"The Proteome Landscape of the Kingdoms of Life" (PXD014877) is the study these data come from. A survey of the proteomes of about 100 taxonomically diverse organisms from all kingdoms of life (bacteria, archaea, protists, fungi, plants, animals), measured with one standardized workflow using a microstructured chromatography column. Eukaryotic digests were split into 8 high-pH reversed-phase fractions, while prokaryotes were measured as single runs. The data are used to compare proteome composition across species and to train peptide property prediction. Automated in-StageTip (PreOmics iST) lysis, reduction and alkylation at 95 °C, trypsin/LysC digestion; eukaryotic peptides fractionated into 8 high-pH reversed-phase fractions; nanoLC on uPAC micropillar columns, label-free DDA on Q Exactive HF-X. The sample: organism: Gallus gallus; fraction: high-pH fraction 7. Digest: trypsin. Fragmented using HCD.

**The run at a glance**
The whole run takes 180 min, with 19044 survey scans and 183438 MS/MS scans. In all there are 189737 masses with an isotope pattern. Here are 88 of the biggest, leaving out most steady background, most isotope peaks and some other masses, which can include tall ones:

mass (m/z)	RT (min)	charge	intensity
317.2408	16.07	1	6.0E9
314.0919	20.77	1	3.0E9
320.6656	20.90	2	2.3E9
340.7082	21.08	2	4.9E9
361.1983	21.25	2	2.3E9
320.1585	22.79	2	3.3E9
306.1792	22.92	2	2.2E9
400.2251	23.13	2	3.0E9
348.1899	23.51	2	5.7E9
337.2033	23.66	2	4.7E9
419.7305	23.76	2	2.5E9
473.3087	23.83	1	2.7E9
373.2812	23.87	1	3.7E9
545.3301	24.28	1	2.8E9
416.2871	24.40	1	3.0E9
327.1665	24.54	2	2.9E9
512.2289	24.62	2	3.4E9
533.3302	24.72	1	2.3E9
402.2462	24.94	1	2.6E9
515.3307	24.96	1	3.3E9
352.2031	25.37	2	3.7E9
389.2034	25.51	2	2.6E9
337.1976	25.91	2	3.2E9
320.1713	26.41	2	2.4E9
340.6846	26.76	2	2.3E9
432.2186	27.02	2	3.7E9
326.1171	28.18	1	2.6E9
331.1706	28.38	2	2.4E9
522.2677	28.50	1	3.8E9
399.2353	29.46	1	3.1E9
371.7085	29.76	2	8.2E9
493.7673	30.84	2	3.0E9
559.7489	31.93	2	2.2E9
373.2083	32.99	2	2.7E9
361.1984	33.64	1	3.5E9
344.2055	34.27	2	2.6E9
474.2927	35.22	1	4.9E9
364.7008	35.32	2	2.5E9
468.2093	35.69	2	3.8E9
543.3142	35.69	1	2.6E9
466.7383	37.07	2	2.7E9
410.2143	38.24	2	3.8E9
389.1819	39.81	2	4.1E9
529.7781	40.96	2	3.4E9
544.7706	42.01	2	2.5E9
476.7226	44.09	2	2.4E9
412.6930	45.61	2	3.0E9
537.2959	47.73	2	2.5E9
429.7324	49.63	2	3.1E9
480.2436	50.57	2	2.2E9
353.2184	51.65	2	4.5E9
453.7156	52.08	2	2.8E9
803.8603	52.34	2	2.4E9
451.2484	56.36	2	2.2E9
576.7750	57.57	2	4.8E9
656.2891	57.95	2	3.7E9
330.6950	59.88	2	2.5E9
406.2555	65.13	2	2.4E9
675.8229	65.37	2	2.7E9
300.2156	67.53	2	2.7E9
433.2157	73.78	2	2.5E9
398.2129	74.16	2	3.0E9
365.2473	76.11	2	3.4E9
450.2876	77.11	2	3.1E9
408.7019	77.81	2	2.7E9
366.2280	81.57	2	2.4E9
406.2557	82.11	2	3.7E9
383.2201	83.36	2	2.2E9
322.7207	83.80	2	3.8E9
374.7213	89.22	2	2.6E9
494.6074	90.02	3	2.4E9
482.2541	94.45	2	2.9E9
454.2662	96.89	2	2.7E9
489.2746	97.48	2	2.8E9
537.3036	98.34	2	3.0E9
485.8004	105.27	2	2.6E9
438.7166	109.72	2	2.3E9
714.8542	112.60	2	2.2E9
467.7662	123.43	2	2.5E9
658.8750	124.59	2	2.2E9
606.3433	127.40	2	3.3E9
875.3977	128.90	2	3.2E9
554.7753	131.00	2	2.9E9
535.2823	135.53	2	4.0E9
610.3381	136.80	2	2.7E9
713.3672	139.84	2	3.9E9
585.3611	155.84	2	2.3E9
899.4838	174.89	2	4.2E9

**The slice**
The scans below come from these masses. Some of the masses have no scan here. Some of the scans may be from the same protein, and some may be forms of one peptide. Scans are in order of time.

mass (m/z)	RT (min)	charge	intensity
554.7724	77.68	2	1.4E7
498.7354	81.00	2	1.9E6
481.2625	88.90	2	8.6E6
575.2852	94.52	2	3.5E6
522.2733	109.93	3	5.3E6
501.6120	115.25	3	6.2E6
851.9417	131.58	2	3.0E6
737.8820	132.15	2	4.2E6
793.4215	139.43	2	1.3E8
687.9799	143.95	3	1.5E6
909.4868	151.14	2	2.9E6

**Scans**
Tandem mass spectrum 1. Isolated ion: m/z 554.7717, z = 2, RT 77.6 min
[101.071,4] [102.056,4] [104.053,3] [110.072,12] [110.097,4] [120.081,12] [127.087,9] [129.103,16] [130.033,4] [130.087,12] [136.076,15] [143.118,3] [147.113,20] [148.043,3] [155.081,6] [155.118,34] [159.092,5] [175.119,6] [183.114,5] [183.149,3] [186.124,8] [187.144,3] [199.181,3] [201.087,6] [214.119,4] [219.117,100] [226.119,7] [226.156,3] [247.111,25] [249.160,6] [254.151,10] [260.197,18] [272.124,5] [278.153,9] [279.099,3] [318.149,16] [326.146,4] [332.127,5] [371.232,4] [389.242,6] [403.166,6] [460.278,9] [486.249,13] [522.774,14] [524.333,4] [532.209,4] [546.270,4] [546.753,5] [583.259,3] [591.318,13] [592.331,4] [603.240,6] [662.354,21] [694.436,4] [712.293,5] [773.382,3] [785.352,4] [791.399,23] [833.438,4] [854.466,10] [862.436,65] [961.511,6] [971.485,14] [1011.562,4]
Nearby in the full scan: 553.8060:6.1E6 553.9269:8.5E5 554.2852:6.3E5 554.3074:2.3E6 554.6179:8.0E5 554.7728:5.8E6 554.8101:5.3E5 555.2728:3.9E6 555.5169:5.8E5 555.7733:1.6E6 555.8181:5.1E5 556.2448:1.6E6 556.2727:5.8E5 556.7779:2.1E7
Putative IDs: {"M(ox)VAEAMAELK": 0.99}
Protein: Malate dehydrogenase (MDH2, E1BVT3)
Peak assignments: {"y1+": 147.113, "y2+": 260.197, "y3+": 389.242, "y4+": 460.278, "y5+": 591.318, "y6+": 662.354, "y7+": 791.399, "y8+": 862.436, "y9+": 961.511, "b2+": 247.111, "b3+": 318.149, "y1-H2O+": 129.103, "y1-NH3+": 130.087, "y3-H2O+": 371.232, "y7-H2O+": 773.382, "b2-CH4SO+": 183.114, "b3-CH4SO+": 254.151, "b8-CH4SO+": 785.352, "a2+": 219.117, "prec-CH4SO++": 522.774, "internal AE": 201.087, "internal AEA": 272.124, "internal EAM": 332.127, "internal AEAM": 403.166, "imm(E)": 102.056, "imm(M)": 104.053}

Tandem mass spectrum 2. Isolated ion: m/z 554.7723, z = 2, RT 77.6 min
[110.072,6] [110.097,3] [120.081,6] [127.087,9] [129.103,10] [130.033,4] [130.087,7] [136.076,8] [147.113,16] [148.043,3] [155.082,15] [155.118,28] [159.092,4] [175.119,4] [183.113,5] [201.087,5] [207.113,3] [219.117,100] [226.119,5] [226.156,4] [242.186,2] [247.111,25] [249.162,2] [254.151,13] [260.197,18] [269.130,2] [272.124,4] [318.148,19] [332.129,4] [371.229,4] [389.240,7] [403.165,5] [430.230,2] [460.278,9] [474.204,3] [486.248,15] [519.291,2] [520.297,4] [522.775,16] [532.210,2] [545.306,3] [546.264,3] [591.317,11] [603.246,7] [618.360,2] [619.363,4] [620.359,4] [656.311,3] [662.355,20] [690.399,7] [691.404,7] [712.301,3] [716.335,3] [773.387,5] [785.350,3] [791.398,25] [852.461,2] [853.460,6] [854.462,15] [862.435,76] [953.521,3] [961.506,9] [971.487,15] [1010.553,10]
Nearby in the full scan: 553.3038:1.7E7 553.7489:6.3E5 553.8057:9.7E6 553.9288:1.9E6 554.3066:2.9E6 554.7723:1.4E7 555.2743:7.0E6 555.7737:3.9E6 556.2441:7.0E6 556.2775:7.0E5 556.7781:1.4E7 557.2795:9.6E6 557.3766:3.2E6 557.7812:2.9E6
Same precursor as scan 1 and at about the same time. Recurring here: that scan's y2+, y3+, y4+, y5+, y6+, y7+, y8+ and y9+.
Putative IDs: {"M(ox)VAEAMAELK": 0.99}
Protein: Malate dehydrogenase (MDH2, E1BVT3)
Peak assignments: {"y1+": 147.113, "y2+": 260.197, "y3+": 389.240, "y4+": 460.278, "y5+": 591.317, "y6+": 662.355, "y7+": 791.398, "y8+": 862.435, "y9+": 961.506, "b2+": 247.111, "b3+": 318.148, "y1-H2O+": 129.103, "y1-NH3+": 130.087, "y2-H2O+": 242.186, "y3-H2O+": 371.229, "y7-H2O+": 773.387, "b2-CH4SO+": 183.113, "b3-CH4SO+": 254.151, "b7-CH4SO+": 656.311, "b8-CH4SO+": 785.350, "a2+": 219.117, "prec-CH4SO++": 522.775, "prec-NH3++": 546.264, "internal AE": 201.087, "internal AEA": 272.124, "internal EAM": 332.129, "internal AEAM": 403.165}

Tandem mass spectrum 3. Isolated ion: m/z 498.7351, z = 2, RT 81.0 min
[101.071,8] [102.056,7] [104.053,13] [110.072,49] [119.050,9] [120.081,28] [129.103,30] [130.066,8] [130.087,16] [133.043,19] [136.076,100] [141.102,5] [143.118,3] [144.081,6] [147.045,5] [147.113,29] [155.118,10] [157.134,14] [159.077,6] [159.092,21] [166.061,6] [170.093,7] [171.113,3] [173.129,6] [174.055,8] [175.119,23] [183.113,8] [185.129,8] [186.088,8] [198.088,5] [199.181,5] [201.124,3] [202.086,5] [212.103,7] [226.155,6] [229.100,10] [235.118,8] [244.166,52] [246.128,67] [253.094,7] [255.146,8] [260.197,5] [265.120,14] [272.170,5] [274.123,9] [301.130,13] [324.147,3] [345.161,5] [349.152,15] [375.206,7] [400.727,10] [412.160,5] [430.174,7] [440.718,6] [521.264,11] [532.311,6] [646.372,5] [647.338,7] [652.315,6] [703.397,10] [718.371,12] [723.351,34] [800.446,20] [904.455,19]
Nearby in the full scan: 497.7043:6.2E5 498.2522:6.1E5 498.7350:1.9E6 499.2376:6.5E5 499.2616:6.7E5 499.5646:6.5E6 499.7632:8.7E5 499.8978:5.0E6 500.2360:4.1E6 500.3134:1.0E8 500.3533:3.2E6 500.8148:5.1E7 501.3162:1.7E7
Putative IDs: {"C(cam)LANYMPK": 0.98}
Protein: a variant or close relative of AP complex subunit beta (AP2B1, A0A8V1ALB1)
Peak assignments: {"y1+": 147.113, "y2+": 244.166, "y3+": 375.206, "y5+": 652.315, "y6+": 723.351, "b2+": 274.123, "b3+": 345.161, "y1-H2O+": 129.103, "y1-NH3+": 130.087, "y2-H2O+": 226.155, "a1+": 133.043, "a2+": 246.128, "internal LA-CO": 157.134, "internal LA": 185.129, "internal AN": 186.088, "internal MP": 229.100, "internal ANY": 349.152, "imm(M)": 104.053, "imm(Y)": 136.076}

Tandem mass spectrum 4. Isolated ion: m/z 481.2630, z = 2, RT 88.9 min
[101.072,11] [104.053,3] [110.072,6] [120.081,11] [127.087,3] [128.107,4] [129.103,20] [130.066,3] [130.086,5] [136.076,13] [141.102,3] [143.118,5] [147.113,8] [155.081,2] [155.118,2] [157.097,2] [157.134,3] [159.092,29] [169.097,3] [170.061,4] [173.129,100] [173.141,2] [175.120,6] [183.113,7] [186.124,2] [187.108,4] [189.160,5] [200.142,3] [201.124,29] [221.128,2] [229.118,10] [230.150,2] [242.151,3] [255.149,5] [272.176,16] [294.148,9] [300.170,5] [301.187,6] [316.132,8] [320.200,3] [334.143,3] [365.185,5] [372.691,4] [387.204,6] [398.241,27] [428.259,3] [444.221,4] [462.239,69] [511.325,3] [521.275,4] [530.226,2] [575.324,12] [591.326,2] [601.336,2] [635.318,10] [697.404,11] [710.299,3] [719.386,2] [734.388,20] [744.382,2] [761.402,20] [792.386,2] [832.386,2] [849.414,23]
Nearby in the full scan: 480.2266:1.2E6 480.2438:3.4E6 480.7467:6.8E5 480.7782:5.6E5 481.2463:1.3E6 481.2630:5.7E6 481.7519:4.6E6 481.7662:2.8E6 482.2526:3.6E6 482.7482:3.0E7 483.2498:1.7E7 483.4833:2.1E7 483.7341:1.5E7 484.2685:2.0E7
Putative IDs: {"TVWLPAM(ox)K": 0.99}
Protein: a variant or close relative of AP complex subunit beta (AP2B1, A0A8V1ALB1)
Peak assignments: {"y1+": 147.113, "y2+": 294.148, "y3+": 365.185, "y4+": 462.239, "y5+": 575.324, "y6+": 761.402, "b2+": 201.124, "b3+": 387.204, "y1-H2O+": 129.103, "y1-NH3+": 130.086, "y2-CH4SO+": 230.150, "y3-CH4SO+": 301.187, "y4-CH4SO+": 398.241, "y5-CH4SO+": 511.325, "y6-CH4SO+": 697.404, "y6-NH3+": 744.382, "y6-NH3++": 372.691, "b2-H2O+": 183.113, "a2+": 173.129, "internal PA-CO": 141.102, "internal PA": 169.097, "internal WL-CO": 272.176, "internal WL": 300.170, "internal PAM(ox)": 316.132, "imm(M)": 104.053, "imm(W)": 159.092}

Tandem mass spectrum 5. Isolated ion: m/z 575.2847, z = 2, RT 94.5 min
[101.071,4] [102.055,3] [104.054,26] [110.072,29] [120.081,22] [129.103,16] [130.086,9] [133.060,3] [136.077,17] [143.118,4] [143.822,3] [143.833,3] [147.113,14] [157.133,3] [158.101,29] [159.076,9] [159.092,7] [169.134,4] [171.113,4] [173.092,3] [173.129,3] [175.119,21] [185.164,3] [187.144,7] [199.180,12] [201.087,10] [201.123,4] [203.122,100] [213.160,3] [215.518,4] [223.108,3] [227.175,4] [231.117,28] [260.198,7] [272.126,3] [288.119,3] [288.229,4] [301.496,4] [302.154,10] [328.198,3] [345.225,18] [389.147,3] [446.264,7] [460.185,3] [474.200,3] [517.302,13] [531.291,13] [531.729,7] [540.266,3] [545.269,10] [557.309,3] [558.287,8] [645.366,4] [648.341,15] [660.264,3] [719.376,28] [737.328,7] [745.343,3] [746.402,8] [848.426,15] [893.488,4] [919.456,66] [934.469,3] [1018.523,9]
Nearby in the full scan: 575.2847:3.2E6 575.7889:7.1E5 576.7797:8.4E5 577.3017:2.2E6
Putative IDs: {"MVAEAMAE(cam)LK": 0.90}
Protein: Malate dehydrogenase (MDH2, E1BVT3)
Peak assignments: {"y1+": 147.113, "y2+": 260.198, "y3+": 446.264, "y4+": 517.302, "y5+": 648.341, "y6+": 719.376, "y7+": 848.426, "y8+": 919.456, "y9+": 1018.523, "b2+": 231.117, "b3+": 302.154, "y1-H2O+": 129.103, "y1-NH3+": 130.086, "a2+": 203.122, "internal VA-CO": 143.118, "internal VA": 171.113, "internal AE-CO": 173.092, "internal AE": 201.087, "internal AEA": 272.126, "internal MAE(cam)": 389.147, "internal AMAE(cam)": 460.185, "imm(E)": 102.055, "imm(M)": 104.054}

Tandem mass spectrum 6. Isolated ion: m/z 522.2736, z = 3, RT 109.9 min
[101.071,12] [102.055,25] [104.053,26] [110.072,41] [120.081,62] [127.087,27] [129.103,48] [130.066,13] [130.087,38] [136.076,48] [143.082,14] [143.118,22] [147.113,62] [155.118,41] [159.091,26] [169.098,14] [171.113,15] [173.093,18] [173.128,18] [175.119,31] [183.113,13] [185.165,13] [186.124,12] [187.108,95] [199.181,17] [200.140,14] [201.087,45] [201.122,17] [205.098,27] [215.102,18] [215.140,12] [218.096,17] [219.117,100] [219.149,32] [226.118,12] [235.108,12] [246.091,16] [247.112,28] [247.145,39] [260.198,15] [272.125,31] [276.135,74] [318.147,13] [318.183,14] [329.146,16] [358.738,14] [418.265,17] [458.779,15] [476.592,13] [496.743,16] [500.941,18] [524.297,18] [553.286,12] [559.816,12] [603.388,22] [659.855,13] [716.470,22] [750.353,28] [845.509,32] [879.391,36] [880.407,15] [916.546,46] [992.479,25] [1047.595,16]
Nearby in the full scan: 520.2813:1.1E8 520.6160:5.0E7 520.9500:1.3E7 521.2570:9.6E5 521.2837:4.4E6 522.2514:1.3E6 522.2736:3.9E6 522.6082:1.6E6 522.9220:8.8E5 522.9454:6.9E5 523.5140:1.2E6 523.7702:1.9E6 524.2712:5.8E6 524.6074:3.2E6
Relative to scan 2, the neutral mass is about 456.27 Da heavier. The peaks in common include scan 2's b2+, b3+, y1+ and y2+. Shifted by that mass: that scan's y3+ to 845.509 (y7+ here), y4+ to 916.546 (y8+ here), y5+ to 1047.595 (y9+ here).
Putative IDs: {"M(ox)VAEAMAELK(cam)ASIK": 0.90}
Protein: Malate dehydrogenase (MDH2, E1BVT3)
Peak assignments: {"y1+": 147.113, "y2+": 260.198, "y4+": 418.265, "y5+": 603.388, "y6+": 716.470, "y6++": 358.738, "y7+": 845.509, "y8+": 916.546, "y8++": 458.779, "y9+": 1047.595, "y9++": 524.297, "y10++": 559.816, "y12++": 659.855, "b2+": 247.112, "b3+": 318.147, "y1-H2O+": 129.103, "y1-NH3+": 130.087, "y4-NH3++": 201.122, "b2-CH4SO+": 183.113, "a2+": 219.117, "prec-CH4SO+++": 500.941, "internal AEA": 272.125, "imm(E)": 102.055, "imm(M)": 104.053}

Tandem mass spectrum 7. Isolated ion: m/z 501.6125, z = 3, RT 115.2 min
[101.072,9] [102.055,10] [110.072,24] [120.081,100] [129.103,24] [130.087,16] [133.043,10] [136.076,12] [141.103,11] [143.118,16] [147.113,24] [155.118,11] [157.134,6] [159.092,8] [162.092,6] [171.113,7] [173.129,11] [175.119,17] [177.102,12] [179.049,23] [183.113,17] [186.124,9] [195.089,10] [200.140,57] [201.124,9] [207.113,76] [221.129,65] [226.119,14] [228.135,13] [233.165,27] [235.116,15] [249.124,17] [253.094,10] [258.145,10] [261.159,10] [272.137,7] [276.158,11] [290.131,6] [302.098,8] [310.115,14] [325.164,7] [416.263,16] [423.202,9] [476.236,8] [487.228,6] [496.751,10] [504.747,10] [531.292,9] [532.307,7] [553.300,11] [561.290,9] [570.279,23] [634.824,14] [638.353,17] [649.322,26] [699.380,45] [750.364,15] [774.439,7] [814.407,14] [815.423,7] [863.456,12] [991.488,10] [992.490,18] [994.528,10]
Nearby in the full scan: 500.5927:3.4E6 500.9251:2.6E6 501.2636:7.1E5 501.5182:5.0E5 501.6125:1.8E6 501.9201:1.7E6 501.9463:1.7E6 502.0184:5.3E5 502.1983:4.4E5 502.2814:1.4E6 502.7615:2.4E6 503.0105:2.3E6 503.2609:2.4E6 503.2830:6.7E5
Putative IDs: {"NLGIGK(cam)ITPFEEK": 0.75}
Protein: Malate dehydrogenase (MDH2, E1BVT3), if the peptide is right
Peak assignments: {"y1+": 147.113, "y2+": 276.158, "y5+": 649.322, "y5++": 325.164, "y6+": 750.364, "y7+": 863.456, "y9++": 553.300, "y11++": 638.353, "b2+": 228.135, "y1-H2O+": 129.103, "y1-NH3+": 130.087, "y2-H2O+": 258.145, "a2+": 200.140, "imm(E)": 102.055, "imm(F)": 120.081}

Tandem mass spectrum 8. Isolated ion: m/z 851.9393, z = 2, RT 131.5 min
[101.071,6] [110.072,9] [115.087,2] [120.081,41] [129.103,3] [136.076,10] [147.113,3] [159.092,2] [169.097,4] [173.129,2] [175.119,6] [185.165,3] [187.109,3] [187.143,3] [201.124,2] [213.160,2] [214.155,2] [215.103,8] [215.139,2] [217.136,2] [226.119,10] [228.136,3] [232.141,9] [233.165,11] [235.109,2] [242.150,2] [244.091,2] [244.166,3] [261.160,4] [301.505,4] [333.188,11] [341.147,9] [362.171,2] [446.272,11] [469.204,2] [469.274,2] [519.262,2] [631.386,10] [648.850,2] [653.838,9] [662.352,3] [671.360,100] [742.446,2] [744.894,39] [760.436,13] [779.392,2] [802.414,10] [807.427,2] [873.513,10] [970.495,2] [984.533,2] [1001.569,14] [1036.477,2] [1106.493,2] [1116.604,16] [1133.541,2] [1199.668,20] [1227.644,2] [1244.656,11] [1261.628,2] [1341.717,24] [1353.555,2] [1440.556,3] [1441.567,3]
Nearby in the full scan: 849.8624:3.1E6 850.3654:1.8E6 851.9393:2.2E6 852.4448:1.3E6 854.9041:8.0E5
Putative IDs: {"VDFPQDQLEK(cam)LTGR": 0.75}
Protein: Malate dehydrogenase (MDH2, E1BVT3), if the peptide is right
Peak assignments: {"y1+": 175.119, "y2+": 232.141, "y3+": 333.188, "y4+": 446.272, "y5+": 631.386, "y6+": 760.436, "y7+": 873.513, "y8+": 1001.569, "y9+": 1116.604, "y10+": 1244.656, "y11+": 1341.717, "y11++": 671.360, "y12++": 744.894, "y13++": 802.414, "b2+": 215.103, "b3+": 362.171, "y10-NH3+": 1227.644, "y11-H2O++": 662.352, "a2+": 187.109, "internal LT-CO": 187.143, "internal QL-CO": 214.155, "internal LT": 215.139, "internal PQ": 226.119, "internal QL": 242.150, "internal QD": 244.091, "internal PQD": 341.147, "internal PQDQ": 469.204, "imm(Q)": 101.071, "imm(F)": 120.081}

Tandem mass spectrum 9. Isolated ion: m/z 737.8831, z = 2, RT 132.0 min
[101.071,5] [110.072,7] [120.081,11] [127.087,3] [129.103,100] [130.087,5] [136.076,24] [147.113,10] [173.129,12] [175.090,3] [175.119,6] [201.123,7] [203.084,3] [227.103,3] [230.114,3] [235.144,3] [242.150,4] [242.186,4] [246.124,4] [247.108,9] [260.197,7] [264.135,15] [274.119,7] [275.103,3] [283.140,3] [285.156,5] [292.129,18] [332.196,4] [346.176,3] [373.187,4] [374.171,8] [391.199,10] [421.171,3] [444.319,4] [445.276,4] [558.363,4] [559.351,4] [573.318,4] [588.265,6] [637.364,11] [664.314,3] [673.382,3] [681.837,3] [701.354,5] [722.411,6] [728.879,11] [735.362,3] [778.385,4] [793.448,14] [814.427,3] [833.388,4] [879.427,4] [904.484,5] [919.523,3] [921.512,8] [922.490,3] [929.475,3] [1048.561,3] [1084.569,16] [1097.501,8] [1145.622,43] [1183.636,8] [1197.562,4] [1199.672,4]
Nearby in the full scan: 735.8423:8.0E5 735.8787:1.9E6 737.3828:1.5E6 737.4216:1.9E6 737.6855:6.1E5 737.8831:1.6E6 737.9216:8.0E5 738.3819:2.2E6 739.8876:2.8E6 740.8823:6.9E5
Putative IDs: {"QYVYQAYDAILK": 0.99}
Protein: a variant or close relative of AP complex subunit beta (AP2B1, A0A8V1ALB1)
Peak assignments: {"y1+": 147.113, "y2+": 260.197, "y4+": 444.319, "y5+": 559.351, "y6+": 722.411, "y7+": 793.448, "y8+": 921.512, "y9+": 1084.569, "y10+": 1183.636, "b2+": 292.129, "b3+": 391.199, "y1-H2O+": 129.103, "y1-NH3+": 130.087, "y2-H2O+": 242.186, "y8-NH3+": 904.484, "b2-H2O+": 274.119, "b2-NH3+": 275.103, "b3-H2O+": 373.187, "b3-NH3+": 374.171, "b5-H2O+": 664.314, "b10-H2O+": 1197.562, "a1+": 101.071, "a2+": 264.135, "prec-H2O++": 728.879, "internal AYDA": 421.171, "imm(Y)": 136.076}

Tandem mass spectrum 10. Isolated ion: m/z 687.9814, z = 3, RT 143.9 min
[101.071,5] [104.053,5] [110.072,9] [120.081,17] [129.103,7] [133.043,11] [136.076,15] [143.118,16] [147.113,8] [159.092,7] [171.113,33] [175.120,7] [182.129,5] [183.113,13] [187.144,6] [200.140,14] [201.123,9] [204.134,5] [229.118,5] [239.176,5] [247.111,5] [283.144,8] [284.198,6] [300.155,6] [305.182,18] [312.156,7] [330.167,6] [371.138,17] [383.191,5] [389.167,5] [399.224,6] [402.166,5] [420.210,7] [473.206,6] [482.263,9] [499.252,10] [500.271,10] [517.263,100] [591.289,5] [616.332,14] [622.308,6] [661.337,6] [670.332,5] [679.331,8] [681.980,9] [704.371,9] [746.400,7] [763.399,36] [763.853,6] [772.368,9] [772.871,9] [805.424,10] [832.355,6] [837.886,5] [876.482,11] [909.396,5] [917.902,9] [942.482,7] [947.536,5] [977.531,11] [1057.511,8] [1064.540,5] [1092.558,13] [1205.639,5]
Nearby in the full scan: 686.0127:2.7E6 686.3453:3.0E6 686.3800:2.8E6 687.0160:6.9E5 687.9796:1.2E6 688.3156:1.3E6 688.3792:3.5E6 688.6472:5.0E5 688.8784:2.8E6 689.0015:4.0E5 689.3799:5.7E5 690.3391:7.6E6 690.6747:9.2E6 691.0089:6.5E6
Putative IDs: {"QVC(cam)MWNSVDHTLEWTR": 0.99}
Protein: EMAP like 4 (EML4, A0A8V0Z7Y3)
Peak assignments: {"y1+": 175.120, "y4+": 591.289, "y5+": 704.371, "y6+": 805.424, "y7+": 942.482, "y8+": 1057.511, "y10++": 622.308, "y11++": 679.331, "y12++": 772.368, "y13++": 837.886, "y14++": 917.902, "y11-H2O++": 670.332, "y12-NH3++": 763.853, "y14-NH3++": 909.396, "b3-NH3+": 371.138, "a1+": 101.071, "a2+": 200.140, "prec-H2O+++": 681.980, "imm(M)": 104.053, "imm(H)": 110.072, "imm(C(cam))": 133.043, "imm(W)": 159.092, "y12++ iso1": 772.871}

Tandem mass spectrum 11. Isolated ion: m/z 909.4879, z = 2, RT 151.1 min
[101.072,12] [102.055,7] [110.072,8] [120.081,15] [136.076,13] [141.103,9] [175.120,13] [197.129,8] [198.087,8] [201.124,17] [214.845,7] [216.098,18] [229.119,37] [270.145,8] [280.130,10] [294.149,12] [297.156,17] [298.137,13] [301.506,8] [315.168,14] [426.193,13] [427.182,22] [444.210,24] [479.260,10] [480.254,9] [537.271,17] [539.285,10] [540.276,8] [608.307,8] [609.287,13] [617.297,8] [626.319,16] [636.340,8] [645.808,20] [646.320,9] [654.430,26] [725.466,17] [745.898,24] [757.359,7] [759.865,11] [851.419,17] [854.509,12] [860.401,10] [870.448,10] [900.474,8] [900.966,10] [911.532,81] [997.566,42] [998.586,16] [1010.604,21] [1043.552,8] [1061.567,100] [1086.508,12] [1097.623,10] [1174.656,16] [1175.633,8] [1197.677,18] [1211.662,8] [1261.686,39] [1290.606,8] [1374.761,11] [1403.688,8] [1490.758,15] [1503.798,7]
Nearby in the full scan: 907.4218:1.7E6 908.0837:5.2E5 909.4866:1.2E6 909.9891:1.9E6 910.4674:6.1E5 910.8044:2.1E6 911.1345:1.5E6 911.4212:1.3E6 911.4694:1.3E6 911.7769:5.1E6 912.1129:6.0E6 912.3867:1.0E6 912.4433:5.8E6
Putative IDs: {"QSVEISLPLNTVGSVM(ox)K": 0.99}
Protein: a variant or close relative of AP complex subunit beta (AP2B1, A0A8V1ALB1)
Peak assignments: {"y2+": 294.149, "y4+": 480.254, "y5+": 537.271, "y6+": 636.340, "y8+": 851.419, "y10+": 1061.567, "y11+": 1174.656, "y12+": 1261.686, "y13+": 1374.761, "y14+": 1503.798, "b2+": 216.098, "b3+": 315.168, "b4+": 444.210, "y10-CH4SO+": 997.566, "y10-H2O+": 1043.552, "b2-H2O+": 198.087, "b3-H2O+": 297.156, "b3-NH3+": 298.137, "b4-H2O+": 426.193, "b4-NH3+": 427.182, "b5-H2O+": 539.285, "b6-H2O+": 626.319, "a1+": 101.072, "prec-H2O++": 900.474, "prec-NH3++": 900.966, "internal IS": 201.124, "internal VE": 229.119, "imm(E)": 102.055}

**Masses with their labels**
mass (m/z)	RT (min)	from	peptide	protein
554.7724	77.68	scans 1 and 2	M(ox)VAEAMAELK	MDH2
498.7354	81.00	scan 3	C(cam)LANYMPK	a variant or close relative of AP2B1
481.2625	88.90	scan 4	TVWLPAM(ox)K	a variant or close relative of AP2B1
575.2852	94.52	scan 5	MVAEAMAE(cam)LK	MDH2
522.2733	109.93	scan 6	M(ox)VAEAMAELK(cam)ASIK	MDH2
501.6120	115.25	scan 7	NLGIGK(cam)ITPFEEK (uncertain)	MDH2, if the peptide is right
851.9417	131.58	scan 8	VDFPQDQLEK(cam)LTGR (uncertain)	MDH2, if the peptide is right
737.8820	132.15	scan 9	QYVYQAYDAILK	a variant or close relative of AP2B1
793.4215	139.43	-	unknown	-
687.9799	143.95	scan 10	QVC(cam)MWNSVDHTLEWTR	EML4
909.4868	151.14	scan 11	QSVEISLPLNTVGSVM(ox)K	a variant or close relative of AP2B1

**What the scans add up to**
- Scans 1, 2, 5 and 6: 2 peptides of Malate dehydrogenase (MDH2, E1BVT3). These scans cover residues 314-327 of its 337 residues. Scans 7 and 8 may belong here too.
- Scans 3, 4, 9 and 11: 4 peptides of AP complex subunit beta (AP2B1, A0A8V1ALB1) or of its close relatives.